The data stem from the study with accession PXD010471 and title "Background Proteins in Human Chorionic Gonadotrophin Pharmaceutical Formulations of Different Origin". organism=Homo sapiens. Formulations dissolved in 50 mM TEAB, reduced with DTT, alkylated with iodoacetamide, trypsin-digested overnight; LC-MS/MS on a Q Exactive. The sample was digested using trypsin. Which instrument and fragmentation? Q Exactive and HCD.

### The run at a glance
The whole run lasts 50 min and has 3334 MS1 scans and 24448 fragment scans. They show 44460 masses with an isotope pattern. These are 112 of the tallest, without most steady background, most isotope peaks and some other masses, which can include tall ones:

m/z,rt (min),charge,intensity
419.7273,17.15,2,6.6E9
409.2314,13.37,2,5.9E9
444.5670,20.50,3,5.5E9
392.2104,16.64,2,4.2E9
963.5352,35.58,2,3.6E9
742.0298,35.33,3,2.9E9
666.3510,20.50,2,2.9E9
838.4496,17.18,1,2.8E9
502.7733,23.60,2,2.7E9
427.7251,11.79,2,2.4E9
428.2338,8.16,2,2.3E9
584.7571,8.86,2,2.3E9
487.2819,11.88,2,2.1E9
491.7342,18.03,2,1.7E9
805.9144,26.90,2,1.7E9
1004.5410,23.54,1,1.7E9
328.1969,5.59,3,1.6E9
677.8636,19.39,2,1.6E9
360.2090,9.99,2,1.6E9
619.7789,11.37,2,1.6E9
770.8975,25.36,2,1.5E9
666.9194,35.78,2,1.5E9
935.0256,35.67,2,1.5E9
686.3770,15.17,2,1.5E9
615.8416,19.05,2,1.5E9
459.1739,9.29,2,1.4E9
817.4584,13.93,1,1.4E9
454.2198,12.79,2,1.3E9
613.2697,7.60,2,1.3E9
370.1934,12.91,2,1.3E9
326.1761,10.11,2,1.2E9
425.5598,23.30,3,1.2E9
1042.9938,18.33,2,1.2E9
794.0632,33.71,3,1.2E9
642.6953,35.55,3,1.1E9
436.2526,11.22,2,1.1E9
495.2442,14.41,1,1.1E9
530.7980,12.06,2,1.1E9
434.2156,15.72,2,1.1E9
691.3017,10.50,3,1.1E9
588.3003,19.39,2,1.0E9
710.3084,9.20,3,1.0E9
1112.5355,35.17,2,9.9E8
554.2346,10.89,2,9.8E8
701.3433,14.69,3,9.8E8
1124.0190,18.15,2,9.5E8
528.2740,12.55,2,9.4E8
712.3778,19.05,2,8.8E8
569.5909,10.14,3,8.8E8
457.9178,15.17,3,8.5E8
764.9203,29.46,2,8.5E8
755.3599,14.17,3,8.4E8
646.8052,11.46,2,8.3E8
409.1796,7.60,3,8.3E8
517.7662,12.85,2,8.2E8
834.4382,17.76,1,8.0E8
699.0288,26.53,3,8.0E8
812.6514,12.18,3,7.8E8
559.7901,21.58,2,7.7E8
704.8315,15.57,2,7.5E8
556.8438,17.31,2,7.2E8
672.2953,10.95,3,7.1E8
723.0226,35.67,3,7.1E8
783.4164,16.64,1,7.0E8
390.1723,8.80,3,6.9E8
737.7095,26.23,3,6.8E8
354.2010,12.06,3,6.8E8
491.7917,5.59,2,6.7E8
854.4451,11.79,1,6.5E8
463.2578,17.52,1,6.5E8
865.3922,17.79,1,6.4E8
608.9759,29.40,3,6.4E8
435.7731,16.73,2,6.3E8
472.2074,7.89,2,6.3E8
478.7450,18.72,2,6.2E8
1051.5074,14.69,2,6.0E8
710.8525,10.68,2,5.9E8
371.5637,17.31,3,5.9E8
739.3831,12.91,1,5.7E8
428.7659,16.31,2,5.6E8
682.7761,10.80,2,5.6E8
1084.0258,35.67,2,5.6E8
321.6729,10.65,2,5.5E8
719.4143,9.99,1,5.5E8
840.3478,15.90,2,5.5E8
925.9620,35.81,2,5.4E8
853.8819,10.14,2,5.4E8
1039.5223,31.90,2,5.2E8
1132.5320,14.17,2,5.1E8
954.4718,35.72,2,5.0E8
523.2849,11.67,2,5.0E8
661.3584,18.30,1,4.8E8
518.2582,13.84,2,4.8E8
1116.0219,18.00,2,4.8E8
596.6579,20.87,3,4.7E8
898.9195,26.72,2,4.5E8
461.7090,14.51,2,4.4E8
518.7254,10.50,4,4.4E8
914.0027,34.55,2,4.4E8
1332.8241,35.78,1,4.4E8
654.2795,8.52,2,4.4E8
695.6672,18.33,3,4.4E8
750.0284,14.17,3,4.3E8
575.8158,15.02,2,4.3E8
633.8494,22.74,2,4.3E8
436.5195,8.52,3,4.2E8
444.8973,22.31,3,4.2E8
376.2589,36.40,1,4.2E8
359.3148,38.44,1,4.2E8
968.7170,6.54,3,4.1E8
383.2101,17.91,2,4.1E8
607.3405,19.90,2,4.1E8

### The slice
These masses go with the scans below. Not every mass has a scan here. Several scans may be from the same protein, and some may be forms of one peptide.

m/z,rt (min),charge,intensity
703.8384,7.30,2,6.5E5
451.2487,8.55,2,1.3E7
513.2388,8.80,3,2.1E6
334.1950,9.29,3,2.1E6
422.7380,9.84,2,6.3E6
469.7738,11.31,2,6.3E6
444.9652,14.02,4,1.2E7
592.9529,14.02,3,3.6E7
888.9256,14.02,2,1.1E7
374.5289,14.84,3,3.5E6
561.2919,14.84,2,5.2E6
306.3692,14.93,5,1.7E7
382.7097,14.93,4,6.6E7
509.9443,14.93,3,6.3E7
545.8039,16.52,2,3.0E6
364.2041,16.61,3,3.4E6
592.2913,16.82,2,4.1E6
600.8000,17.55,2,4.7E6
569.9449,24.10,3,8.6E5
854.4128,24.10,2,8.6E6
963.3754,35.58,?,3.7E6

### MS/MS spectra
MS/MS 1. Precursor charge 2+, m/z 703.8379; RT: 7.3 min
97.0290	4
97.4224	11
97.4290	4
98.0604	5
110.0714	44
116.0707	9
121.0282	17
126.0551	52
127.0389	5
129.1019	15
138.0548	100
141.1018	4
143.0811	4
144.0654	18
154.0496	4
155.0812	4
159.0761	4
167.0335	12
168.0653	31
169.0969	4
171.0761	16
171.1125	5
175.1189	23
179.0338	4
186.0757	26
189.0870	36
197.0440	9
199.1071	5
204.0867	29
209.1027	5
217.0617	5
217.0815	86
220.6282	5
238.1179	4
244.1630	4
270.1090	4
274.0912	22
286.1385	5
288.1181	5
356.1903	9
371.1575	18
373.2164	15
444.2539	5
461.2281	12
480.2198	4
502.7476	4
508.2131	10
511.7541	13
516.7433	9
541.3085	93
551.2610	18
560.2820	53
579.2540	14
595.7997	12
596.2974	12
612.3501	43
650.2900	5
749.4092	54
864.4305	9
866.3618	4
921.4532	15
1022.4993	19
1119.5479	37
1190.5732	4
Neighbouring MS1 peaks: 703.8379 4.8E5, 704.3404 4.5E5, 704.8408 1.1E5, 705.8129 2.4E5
Candidate: SEAPTGDHAPAPTR
Reliability: firm
Source protein: Latent-transforming growth factor beta-binding protein 2 (LTBP2, Q14767)
Annotation: 175.1189: y(1) | 373.2164: y(3) | 444.2539: y(4) | 541.3085: y(5) | 612.3501: y(6) | 749.4092: y(7) | 864.4305: y(8) | 921.4532: y(9) | 461.2281: y(9)++ | 1022.4993: y(10) | 511.7541: y(10)++ | 1119.5479: y(11) | 560.2820: y(11)++ | 1190.5732: y(12) | 595.7997: y(12)++ | 217.0815: b(2) | 288.1181: b(3) | 866.3618: b(9) | 356.1903: y(3)-NH3 | 502.7476: y(10)-H2O++ | 270.1090: b(3)-H2O | 189.0870: a(2) | 141.1018: AP-CO internal | 159.0761: TG internal | 169.0969: AP internal | 171.1125: PT-CO internal | 199.1071: PT internal | 209.1027: HA internal | 371.1575: PTGD internal | 508.2131: PTGDH internal | 579.2540: PTGDHA internal | 110.0714: immonium H | 596.2974: y(12)++ iso1

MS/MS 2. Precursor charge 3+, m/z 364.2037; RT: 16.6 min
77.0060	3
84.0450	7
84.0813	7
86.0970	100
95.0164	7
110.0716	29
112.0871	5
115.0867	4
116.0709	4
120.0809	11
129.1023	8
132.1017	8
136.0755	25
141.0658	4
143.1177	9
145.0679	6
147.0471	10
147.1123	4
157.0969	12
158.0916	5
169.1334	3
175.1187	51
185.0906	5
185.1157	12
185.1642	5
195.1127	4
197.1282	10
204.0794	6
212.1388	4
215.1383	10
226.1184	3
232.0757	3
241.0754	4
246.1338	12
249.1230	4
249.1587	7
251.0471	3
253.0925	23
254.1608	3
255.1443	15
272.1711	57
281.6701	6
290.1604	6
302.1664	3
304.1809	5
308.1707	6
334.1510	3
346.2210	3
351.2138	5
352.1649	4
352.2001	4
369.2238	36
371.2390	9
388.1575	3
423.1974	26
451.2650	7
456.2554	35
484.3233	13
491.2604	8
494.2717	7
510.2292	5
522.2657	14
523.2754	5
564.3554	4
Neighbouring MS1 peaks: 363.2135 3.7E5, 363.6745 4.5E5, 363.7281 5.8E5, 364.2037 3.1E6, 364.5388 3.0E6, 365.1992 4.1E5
Candidate: GLHDVLSPPR
Reliability: firm
Source protein: BMP and activin membrane-bound inhibitor homolog (BAMBI, Q13145)
Annotation: 175.1187: y(1) | 272.1711: y(2) | 369.2238: y(3) | 185.1157: y(3)++ | 456.2554: y(4) | 308.1707: b(3) | 423.1974: b(4) | 522.2657: b(5) | 158.0916: y(1)-NH3 | 254.1608: y(2)-H2O | 255.1443: y(2)-NH3 | 351.2138: y(3)-H2O | 352.2001: y(3)-NH3 | 290.1604: b(3)-H2O | 143.1177: a(2) | 494.2717: a(5) | 157.0969: SP-CO internal | 185.0906: SP internal | 195.1127: PP internal | 253.0925: HD internal | 86.0970: immonium L/I | 110.0716: immonium H | 112.0871: immonium R-NH3

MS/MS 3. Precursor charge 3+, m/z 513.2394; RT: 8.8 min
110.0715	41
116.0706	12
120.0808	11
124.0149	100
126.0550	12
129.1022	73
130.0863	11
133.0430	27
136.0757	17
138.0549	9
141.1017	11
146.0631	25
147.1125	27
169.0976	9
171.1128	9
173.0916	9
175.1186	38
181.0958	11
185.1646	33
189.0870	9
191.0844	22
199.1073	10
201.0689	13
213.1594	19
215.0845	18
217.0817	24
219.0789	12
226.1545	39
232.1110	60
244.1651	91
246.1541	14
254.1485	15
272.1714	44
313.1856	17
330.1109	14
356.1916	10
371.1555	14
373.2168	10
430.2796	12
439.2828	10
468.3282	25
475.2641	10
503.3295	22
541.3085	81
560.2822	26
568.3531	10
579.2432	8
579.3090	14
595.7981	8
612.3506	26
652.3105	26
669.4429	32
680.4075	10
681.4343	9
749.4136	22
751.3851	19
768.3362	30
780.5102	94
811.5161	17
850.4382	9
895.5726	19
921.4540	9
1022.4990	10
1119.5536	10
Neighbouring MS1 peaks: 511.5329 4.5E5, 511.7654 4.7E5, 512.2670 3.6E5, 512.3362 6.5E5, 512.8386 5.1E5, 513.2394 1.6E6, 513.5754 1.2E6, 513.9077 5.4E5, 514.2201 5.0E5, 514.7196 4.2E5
Relative to scan 1, the neutral mass is about 131.04 Da heavier. The peaks in common include that scan's y(3), y(5), y(6), y(9), y(10), y(11), y(11)++ and y(12)++.
Candidate: MSEAPTGDHAPAPTR
Reliability: firm
Source protein: Latent-transforming growth factor beta-binding protein 2 (LTBP2, Q14767)
Annotation: 175.1186: y(1) | 373.2168: y(3) | 541.3085: y(5) | 612.3506: y(6) | 921.4540: y(9) | 1022.4990: y(10) | 1119.5536: y(11) | 560.2822: y(11)++ | 595.7981: y(12)++ | 219.0789: b(2) | 356.1916: y(3)-NH3 | 201.0689: b(2)-H2O | 330.1109: b(3)-H2O | 191.0844: a(2) | 371.1555: PTGD internal | 110.0715: immonium H

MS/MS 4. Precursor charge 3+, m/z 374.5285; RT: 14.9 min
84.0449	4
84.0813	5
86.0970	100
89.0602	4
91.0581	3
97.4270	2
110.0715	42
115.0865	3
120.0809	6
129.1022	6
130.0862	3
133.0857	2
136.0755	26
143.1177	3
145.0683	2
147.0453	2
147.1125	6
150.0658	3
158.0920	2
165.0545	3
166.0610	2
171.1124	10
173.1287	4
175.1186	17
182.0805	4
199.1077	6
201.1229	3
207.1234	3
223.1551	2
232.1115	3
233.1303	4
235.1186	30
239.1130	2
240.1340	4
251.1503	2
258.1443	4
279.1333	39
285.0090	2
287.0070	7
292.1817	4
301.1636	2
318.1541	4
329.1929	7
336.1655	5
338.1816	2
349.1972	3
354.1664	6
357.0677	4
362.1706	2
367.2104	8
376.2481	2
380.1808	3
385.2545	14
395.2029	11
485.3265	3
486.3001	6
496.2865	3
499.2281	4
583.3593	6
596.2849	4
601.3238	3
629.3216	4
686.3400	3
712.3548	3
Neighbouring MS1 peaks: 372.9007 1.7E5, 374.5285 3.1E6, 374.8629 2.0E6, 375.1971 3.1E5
Candidate: LGSLHPHTPY
Reliability: good
Source protein: Tyrosine-protein kinase receptor UFO (AXL, P30530)
Annotation: 182.0805: y(1) | 279.1333: y(2) | 380.1808: y(3) | 171.1124: b(2) | 258.1443: b(3) | 362.1706: y(3)-H2O | 499.2281: y(4)-H2O | 596.2849: y(5)-H2O | 240.1340: b(3)-H2O | 143.1177: a(2) | 173.1287: SL-CO internal | 199.1077: TP internal | 201.1229: SL internal | 207.1234: HP-CO internal | 223.1551: LH-CO internal | 235.1186: HP internal | 239.1130: HT internal | 251.1503: LH internal | 318.1541: PHT-H2O internal | 336.1655: PHT internal | 338.1816: SLH internal | 395.2029: GSLH internal | 86.0970: immonium L/I | 110.0715: immonium H | 136.0755: immonium Y

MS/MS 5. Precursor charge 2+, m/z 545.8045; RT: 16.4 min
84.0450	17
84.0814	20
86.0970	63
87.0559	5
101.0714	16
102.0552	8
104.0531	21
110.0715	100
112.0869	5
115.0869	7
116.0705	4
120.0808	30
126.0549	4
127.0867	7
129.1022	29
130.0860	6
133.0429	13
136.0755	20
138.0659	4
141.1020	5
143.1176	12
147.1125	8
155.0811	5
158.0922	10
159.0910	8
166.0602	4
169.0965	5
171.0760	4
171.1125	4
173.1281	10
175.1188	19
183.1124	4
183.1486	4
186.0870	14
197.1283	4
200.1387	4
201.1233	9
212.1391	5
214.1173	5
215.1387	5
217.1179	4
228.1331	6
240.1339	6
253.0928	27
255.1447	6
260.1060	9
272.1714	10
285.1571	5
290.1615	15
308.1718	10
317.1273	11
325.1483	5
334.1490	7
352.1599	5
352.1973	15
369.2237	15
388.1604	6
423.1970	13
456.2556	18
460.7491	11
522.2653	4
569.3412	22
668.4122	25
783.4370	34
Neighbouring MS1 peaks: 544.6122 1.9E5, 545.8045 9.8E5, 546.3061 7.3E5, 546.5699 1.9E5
The same neutral mass as scan 2, at another charge and at about the same time. Recurring here: that scan's b(3), b(4), b(5), y(1), y(2), y(3) and y(4).
Candidate: GLHDVLSPPR
Reliability: firm
Source protein: BMP and activin membrane-bound inhibitor homolog (BAMBI, Q13145)
Annotation: 175.1188: y(1) | 272.1714: y(2) | 369.2237: y(3) | 456.2556: y(4) | 569.3412: y(5) | 668.4122: y(6) | 783.4370: y(7) | 460.7491: y(8)++ | 171.1125: b(2) | 308.1718: b(3) | 423.1970: b(4) | 522.2653: b(5) | 158.0922: y(1)-NH3 | 255.1447: y(2)-NH3 | 352.1973: y(3)-NH3 | 290.1615: b(3)-H2O | 143.1176: a(2) | 173.1281: LS-CO internal | 183.1124: LS-H2O internal | 201.1233: LS internal | 253.0928: HD internal | 352.1599: HDV internal | 86.0970: immonium L/I | 110.0715: immonium H | 112.0869: immonium R-NH3

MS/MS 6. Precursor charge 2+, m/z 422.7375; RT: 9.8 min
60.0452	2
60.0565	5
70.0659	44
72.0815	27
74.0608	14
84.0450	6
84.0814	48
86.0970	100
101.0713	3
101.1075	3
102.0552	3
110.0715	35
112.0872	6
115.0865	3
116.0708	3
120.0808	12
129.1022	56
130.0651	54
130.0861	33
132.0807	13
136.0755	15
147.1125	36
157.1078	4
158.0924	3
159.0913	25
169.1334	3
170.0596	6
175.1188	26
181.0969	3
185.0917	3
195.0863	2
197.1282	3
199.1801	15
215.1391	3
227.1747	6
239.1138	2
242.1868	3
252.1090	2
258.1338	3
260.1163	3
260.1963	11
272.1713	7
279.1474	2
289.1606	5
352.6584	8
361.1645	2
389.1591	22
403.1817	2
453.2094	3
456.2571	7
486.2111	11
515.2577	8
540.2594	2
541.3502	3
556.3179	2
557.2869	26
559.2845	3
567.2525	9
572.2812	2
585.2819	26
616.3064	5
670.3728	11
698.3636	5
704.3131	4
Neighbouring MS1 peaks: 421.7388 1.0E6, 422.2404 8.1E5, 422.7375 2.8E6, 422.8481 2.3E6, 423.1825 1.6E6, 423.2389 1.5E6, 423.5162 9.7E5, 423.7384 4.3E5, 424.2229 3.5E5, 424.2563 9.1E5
Candidate: RCEPVLK
Reliability: good
Source protein: Frizzled-4 (FZD4, Q9ULV1)
Annotation: 147.1125: y(1) | 260.1963: y(2) | 260.1163: b(2) | 389.1591: b(3) | 486.2111: b(4) | 585.2819: b(5) | 698.3636: b(6) | 129.1022: y(1)-H2O | 130.0861: y(1)-NH3 | 242.1868: y(2)-H2O | 361.1645: a(3) | 557.2869: a(5) | 670.3728: a(6) | 70.0659: immonium P | 72.0815: immonium V | 84.0450: immonium E-H2O | 84.0814: immonium K-NH3 | 86.0970: immonium L/I | 101.1075: immonium K | 102.0552: immonium E | 112.0872: immonium R-NH3

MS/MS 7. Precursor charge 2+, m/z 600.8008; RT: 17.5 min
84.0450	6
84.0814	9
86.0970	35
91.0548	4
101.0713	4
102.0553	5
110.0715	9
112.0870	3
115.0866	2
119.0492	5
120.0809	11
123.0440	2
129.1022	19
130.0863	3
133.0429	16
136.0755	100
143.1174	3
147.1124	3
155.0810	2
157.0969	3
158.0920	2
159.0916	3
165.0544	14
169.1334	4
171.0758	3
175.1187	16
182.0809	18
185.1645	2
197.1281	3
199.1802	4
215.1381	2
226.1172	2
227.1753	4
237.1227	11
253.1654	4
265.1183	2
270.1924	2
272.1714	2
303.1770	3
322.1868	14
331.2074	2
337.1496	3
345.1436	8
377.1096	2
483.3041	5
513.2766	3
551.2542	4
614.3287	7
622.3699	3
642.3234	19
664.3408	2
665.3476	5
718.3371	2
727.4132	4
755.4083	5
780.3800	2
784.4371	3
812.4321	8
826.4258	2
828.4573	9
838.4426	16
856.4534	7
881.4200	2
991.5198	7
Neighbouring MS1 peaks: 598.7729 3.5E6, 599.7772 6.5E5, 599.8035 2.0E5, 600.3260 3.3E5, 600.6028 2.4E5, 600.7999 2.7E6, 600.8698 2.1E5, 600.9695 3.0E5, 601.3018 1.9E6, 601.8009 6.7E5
Candidate: LRENELTYY
Reliability: firm
Source protein: CD59 glycoprotein (CD59, P13987)
Annotation: 182.0809: y(1) | 345.1436: y(2) | 270.1924: b(2) | 513.2766: b(4) | 642.3234: b(5) | 755.4083: b(6) | 856.4534: b(7) | 253.1654: b(2)-NH3 | 838.4426: b(7)-H2O | 614.3287: a(5) | 727.4132: a(6) | 828.4573: a(7) | 197.1281: LT-H2O internal | 215.1381: LT internal | 237.1227: TY-CO internal | 265.1183: TY internal | 84.0450: immonium E-H2O | 86.0970: immonium L/I | 102.0553: immonium E | 112.0870: immonium R-NH3 | 136.0755: immonium Y

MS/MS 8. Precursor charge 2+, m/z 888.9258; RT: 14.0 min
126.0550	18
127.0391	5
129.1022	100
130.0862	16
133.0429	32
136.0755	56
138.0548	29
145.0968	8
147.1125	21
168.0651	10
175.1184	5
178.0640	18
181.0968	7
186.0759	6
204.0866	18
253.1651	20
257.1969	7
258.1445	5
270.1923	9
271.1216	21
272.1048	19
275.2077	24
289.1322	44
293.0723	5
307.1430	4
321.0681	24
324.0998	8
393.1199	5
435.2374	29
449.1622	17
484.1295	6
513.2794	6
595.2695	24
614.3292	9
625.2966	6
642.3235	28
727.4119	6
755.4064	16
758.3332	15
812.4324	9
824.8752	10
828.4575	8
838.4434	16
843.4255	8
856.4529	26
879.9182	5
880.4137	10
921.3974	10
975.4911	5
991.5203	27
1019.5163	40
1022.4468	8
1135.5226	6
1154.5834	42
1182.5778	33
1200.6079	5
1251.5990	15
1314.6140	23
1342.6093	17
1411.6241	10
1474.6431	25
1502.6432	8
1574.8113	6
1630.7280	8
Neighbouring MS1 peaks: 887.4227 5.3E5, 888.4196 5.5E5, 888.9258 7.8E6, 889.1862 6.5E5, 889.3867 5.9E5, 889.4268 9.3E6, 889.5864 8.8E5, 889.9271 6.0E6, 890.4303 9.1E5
Against scan 7, the neutral mass is about 576.25 Da heavier. Shared peaks include scan 7's b(2), b(4), b(5), b(6) and b(7). Shifted by that mass: scan 7's y(1) to 758.3332 (y(5) here), y(2) to 921.3974 (y(6) here).
Candidate: LRENELTYYC(+57.02)C(+57.02)KK
Reliability: firm
Source protein: CD59 glycoprotein (CD59, P13987)
Annotation: 147.1125: y(1) | 275.2077: y(2) | 435.2374: y(3) | 595.2695: y(4) | 758.3332: y(5) | 921.3974: y(6) | 1022.4468: y(7) | 1135.5226: y(8) | 270.1923: b(2) | 513.2794: b(4) | 642.3235: b(5) | 755.4064: b(6) | 856.4529: b(7) | 1019.5163: b(8) | 1182.5778: b(9) | 1342.6093: b(10) | 1502.6432: b(11) | 1630.7280: b(12) | 129.1022: y(1)-H2O | 130.0862: y(1)-NH3 | 257.1969: y(2)-H2O | 253.1651: b(2)-NH3 | 625.2966: b(5)-NH3 | 838.4434: b(7)-H2O | 614.3292: a(5) | 727.4119: a(6) | 828.4575: a(7) | 991.5203: a(8) | 1154.5834: a(9) | 1314.6140: a(10) | 1474.6431: a(11) | 879.9182: prec-H2O++ | 880.4137: prec-NH3++ | 289.1322: C(+57.02)K internal | 293.0723: C(+57.02)C(+57.02)-CO internal | 321.0681: C(+57.02)C(+57.02) internal | 324.0998: YC(+57.02) internal | 449.1622: C(+57.02)C(+57.02)K internal | 484.1295: YC(+57.02)C(+57.02) internal | 133.0429: immonium C(cam) | 136.0755: immonium Y

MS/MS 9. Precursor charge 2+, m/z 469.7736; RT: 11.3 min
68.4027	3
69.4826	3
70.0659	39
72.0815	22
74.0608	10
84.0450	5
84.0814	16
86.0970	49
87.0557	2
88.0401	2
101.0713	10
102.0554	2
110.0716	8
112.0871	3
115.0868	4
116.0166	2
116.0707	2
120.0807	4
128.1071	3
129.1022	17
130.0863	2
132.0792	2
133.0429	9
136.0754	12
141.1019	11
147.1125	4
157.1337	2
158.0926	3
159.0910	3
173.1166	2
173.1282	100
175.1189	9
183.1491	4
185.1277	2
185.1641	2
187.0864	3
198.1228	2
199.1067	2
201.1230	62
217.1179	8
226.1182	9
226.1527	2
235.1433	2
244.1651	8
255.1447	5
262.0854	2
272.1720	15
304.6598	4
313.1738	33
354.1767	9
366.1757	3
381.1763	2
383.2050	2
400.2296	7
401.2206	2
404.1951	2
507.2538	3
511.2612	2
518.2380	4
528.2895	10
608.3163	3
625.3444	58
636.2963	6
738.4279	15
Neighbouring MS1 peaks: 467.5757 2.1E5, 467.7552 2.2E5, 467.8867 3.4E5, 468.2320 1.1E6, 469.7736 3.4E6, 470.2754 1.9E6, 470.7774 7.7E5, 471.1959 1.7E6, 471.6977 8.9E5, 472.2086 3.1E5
Candidate: TVLPQQPR
Reliability: firm
Source protein: Tyrosine-protein kinase receptor UFO (AXL, P30530)
Annotation: 175.1189: y(1) | 272.1720: y(2) | 400.2296: y(3) | 528.2895: y(4) | 625.3444: y(5) | 313.1738: y(5)++ | 738.4279: y(6) | 201.1230: b(2) | 158.0926: y(1)-NH3 | 255.1447: y(2)-NH3 | 383.2050: y(3)-NH3 | 511.2612: y(4)-NH3 | 608.3163: y(5)-NH3 | 304.6598: y(5)-NH3++ | 74.0608: a(1) | 173.1282: a(2) | 198.1228: PQ-CO internal | 226.1182: PQ internal | 354.1767: PQQ internal | 70.0659: immonium P | 72.0815: immonium V | 84.0450: immonium Q-NH3 | 86.0970: immonium L/I | 101.0713: immonium Q | 112.0871: immonium R-NH3

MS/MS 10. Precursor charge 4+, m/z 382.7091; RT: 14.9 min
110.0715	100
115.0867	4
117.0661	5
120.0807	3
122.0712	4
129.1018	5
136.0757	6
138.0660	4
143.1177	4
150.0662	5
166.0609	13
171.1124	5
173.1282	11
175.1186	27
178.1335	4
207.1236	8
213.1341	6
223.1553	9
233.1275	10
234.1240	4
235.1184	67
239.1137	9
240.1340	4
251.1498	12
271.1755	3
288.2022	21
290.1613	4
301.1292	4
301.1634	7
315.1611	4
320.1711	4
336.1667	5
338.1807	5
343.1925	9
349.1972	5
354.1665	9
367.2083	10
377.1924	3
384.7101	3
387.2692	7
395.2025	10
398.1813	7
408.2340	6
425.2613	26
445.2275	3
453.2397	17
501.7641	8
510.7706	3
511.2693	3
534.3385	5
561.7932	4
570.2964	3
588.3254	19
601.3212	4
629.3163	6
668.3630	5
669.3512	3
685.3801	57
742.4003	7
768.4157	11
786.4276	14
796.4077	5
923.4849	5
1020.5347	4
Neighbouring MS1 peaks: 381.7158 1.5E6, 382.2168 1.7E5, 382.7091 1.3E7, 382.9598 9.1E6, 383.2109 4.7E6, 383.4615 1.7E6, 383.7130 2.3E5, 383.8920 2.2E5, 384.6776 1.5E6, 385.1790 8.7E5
Compared with scan 4, the neutral mass is about 406.24 Da heavier. Shared peaks include that scan's b(2). Moved by the same mass: scan 4's y(1) to 588.3254 (y(4) here), y(2) to 685.3801 (y(5) here), y(3) to 786.4276 (y(6) here).
Candidate: LGSLHPHTPYHIR
Reliability: firm
Source protein: Tyrosine-protein kinase receptor UFO (AXL, P30530)
Annotation: 175.1186: y(1) | 288.2022: y(2) | 425.2613: y(3) | 213.1341: y(3)++ | 588.3254: y(4) | 685.3801: y(5) | 343.1925: y(5)++ | 786.4276: y(6) | 923.4849: y(7) | 1020.5347: y(8) | 510.7706: y(8)++ | 453.2397: y(11)+++ | 171.1124: b(2) | 742.4003: b(7) | 271.1755: y(2)-NH3 | 408.2340: y(3)-NH3 | 768.4157: y(6)-H2O | 384.7101: y(6)-H2O++ | 501.7641: y(8)-H2O++ | 570.2964: y(9)-H2O++ | 240.1340: b(3)-H2O | 143.1177: a(2) | 207.1236: HP-CO internal | 223.1553: LH-CO internal | 235.1184: HP internal | 239.1137: HT internal | 251.1498: LH internal | 301.1292: YH internal | 320.1711: SLH-H2O internal | 336.1667: PHT internal | 338.1807: SLH internal | 395.2025: GSLH internal | 398.1813: PYH internal | 511.2693: PYHI internal | 110.0715: immonium H | 136.0757: immonium Y

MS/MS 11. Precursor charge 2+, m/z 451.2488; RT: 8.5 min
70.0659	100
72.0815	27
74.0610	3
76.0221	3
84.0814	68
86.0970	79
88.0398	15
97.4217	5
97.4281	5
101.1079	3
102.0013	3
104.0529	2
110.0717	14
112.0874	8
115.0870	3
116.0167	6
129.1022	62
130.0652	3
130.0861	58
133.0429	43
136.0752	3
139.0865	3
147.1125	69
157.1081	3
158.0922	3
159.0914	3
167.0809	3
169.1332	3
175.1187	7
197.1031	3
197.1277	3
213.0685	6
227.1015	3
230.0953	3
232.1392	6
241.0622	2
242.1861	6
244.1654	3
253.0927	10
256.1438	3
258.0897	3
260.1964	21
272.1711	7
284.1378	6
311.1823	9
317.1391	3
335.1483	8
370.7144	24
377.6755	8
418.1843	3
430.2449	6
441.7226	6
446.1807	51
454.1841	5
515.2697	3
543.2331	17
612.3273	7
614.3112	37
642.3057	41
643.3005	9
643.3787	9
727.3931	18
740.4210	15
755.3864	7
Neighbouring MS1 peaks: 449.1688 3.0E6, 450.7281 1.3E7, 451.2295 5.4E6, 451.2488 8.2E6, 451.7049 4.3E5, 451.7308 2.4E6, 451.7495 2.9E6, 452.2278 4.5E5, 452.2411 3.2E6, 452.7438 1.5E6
Against scan 6, the neutral mass is about 57.02 Da heavier. Recurring here: scan 6's y(1) and y(2). Moved by the same mass: scan 6's b(2) to 317.1391, b(3) to 446.1807, b(4) to 543.2331, b(5) to 642.3057, b(6) to 755.3864.
Candidate: RC(+57.02)EPVLK
Reliability: good
Source protein: Frizzled-4 (FZD4, Q9ULV1)
Annotation: 147.1125: y(1) | 260.1964: y(2) | 317.1391: b(2) | 446.1807: b(3) | 543.2331: b(4) | 642.3057: b(5) | 755.3864: b(6) | 129.1022: y(1)-H2O | 130.0861: y(1)-NH3 | 242.1861: y(2)-H2O | 418.1843: a(3) | 614.3112: a(5) | 727.3931: a(6) | 169.1332: PV-CO internal | 197.1277: PV internal | 227.1015: EP internal | 70.0659: immonium P | 72.0815: immonium V | 84.0814: immonium K-NH3 | 86.0970: immonium L/I | 101.1079: immonium K | 112.0874: immonium R-NH3 | 133.0429: immonium C(cam)

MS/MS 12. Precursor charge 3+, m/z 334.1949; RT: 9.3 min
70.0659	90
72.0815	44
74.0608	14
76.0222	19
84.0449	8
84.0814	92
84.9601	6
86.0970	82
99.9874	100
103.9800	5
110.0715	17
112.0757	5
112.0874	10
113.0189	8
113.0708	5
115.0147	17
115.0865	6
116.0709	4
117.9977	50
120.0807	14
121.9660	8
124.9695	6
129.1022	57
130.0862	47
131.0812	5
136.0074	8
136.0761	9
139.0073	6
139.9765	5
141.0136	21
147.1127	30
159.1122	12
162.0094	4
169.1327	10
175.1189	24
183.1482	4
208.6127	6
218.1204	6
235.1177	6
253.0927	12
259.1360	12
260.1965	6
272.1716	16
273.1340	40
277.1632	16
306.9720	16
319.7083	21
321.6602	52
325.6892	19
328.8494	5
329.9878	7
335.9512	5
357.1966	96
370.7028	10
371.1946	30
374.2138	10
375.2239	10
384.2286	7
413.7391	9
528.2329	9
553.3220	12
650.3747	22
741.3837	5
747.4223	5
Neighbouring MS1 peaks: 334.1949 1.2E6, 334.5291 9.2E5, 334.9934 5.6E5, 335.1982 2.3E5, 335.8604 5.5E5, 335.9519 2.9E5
Against scan 11, the neutral mass is about 99.08 Da heavier. Shared peaks include scan 11's y(1) and y(2). Moved by the same mass: scan 11's b(5) to 741.3837 (b(6) here).
Candidate: RRCEPVLK
Reliability: good
Source protein: Frizzled-4 (FZD4, Q9ULV1)
Annotation: 147.1127: y(1) | 74.0608: y(1)++ | 260.1965: y(2) | 208.6127: b(3)++ | 273.1340: b(4)++ | 321.6602: b(5)++ | 741.3837: b(6) | 371.1946: b(6)++ | 129.1022: y(1)-H2O | 130.0862: y(1)-NH3 | 528.2329: b(4)-NH3 | 70.0659: immonium P | 72.0815: immonium V | 84.0449: immonium E-H2O | 84.0814: immonium K-NH3 | 86.0970: immonium L/I | 112.0874: immonium R-NH3

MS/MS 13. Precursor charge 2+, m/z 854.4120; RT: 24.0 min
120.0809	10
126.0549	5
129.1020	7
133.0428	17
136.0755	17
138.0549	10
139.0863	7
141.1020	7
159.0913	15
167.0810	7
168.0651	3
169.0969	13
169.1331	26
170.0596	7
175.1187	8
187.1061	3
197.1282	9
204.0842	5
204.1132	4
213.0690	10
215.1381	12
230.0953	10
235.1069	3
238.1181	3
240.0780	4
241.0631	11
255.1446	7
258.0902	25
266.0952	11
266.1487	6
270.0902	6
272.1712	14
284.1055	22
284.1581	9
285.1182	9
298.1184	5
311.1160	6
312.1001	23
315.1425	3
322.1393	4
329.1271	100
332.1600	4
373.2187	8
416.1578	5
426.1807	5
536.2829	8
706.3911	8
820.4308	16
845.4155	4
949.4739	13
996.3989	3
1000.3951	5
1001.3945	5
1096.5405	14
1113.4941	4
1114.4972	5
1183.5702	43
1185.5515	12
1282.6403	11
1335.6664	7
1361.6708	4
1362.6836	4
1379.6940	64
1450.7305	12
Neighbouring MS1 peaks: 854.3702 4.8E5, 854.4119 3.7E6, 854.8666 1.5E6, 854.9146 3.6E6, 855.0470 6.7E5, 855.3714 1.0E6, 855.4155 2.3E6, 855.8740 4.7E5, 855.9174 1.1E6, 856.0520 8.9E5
Candidate: C(+57.02)PAPVSFENGIYTPR
Reliability: firm
Source protein: Complement C2 (C2, P06681)
Annotation: 175.1187: y(1) | 272.1712: y(2) | 373.2187: y(3) | 536.2829: y(4) | 706.3911: y(6) | 820.4308: y(7) | 949.4739: y(8) | 1096.5405: y(9) | 1183.5702: y(10) | 1282.6403: y(11) | 1379.6940: y(12) | 1450.7305: y(13) | 258.0902: b(2) | 329.1271: b(3) | 426.1807: b(4) | 255.1446: y(2)-NH3 | 1361.6708: y(12)-H2O | 240.0780: b(2)-H2O | 311.1160: b(3)-H2O | 133.0428: a(1) | 230.0953: a(2) | 141.1020: PA-CO internal | 169.0969: PA internal | 169.1331: PV-CO internal | 187.1061: VS internal | 197.1282: PV internal | 235.1069: SF internal | 266.1487: PAP internal | 284.1581: PVS internal | 120.0809: immonium F | 136.0755: immonium Y | 1362.6836: y(12)-H2O iso1

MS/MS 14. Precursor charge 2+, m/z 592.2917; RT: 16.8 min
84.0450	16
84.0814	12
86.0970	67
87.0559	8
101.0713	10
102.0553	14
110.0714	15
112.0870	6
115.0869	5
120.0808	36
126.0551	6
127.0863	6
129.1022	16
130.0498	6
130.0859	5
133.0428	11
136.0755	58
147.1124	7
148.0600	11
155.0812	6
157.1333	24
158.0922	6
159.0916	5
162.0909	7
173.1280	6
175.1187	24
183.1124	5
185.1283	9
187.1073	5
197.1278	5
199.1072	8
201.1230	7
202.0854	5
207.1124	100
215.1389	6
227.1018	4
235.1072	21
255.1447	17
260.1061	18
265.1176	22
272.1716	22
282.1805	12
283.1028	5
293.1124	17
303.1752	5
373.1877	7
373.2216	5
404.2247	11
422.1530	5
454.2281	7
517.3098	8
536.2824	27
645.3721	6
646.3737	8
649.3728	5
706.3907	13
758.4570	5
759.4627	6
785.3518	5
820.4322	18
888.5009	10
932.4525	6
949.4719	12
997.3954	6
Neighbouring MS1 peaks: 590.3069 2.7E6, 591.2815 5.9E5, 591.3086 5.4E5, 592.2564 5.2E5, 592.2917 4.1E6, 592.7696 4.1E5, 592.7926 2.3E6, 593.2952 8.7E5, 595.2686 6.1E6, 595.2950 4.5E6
Relative to scan 13, this peptide measures about 524.24 Da lighter. The peaks in common include that scan's y(1), y(2), y(3), y(4), y(6), y(7) and y(8).
Candidate: SFENGIYTPR
Reliability: firm
Source protein: Complement C2 (C2, P06681)
Annotation: 175.1187: y(1) | 272.1716: y(2) | 373.2216: y(3) | 536.2824: y(4) | 649.3728: y(5) | 706.3907: y(6) | 820.4322: y(7) | 949.4719: y(8) | 235.1072: b(2) | 158.0922: y(1)-NH3 | 255.1447: y(2)-NH3 | 932.4525: y(8)-NH3 | 207.1124: a(2) | 199.1072: TP internal | 265.1176: YT internal | 84.0450: immonium E-H2O | 86.0970: immonium L/I | 87.0559: immonium N | 102.0553: immonium E | 112.0870: immonium R-NH3 | 120.0808: immonium F | 136.0755: immonium Y

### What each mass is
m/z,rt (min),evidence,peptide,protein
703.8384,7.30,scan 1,SEAPTGDHAPAPTR,LTBP2
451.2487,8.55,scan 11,RC(+57.02)EPVLK,FZD4
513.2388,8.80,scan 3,MSEAPTGDHAPAPTR,LTBP2
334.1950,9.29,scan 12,RRCEPVLK,FZD4
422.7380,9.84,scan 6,RCEPVLK,FZD4
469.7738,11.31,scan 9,TVLPQQPR,AXL
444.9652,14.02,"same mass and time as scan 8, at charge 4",LRENELTYYC(+57.02)C(+57.02)KK,CD59
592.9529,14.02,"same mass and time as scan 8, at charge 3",LRENELTYYC(+57.02)C(+57.02)KK,CD59
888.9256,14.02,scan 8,LRENELTYYC(+57.02)C(+57.02)KK,CD59
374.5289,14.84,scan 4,LGSLHPHTPY,AXL
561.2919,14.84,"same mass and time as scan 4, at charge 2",LGSLHPHTPY,AXL
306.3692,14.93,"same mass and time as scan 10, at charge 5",LGSLHPHTPYHIR,AXL
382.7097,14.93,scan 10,LGSLHPHTPYHIR,AXL
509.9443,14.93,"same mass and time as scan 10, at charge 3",LGSLHPHTPYHIR,AXL
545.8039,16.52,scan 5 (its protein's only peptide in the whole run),GLHDVLSPPR,BAMBI (rests on one peptide)
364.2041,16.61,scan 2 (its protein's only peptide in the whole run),GLHDVLSPPR,BAMBI (rests on one peptide)
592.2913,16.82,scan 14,SFENGIYTPR,C2
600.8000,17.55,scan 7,LRENELTYY,CD59
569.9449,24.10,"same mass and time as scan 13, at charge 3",C(+57.02)PAPVSFENGIYTPR,C2
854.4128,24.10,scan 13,C(+57.02)PAPVSFENGIYTPR,C2
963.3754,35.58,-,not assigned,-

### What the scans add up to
- Scans 1 and 3: 2 peptides of Latent-transforming growth factor beta-binding protein 2 (LTBP2, Q14767). These scans cover residues 1396-1410 of its 1821 residues.
- Scans 4, 9 and 10: 3 peptides of Tyrosine-protein kinase receptor UFO (AXL, P30530). These scans cover residues 222-229 and 296-308 of its 894 residues.
- Scans 6, 11 and 12: 2 peptides of Frizzled-4 (FZD4, Q9ULV1). These scans cover residues 126-133 of its 537 residues.
- Scans 7 and 8: 2 peptides of CD59 glycoprotein (CD59, P13987). These scans cover residues 79-91 of its 128 residues.
- Scans 13 and 14: 2 peptides of Complement C2 (C2, P06681). These scans cover residues 89-103 of its 752 residues.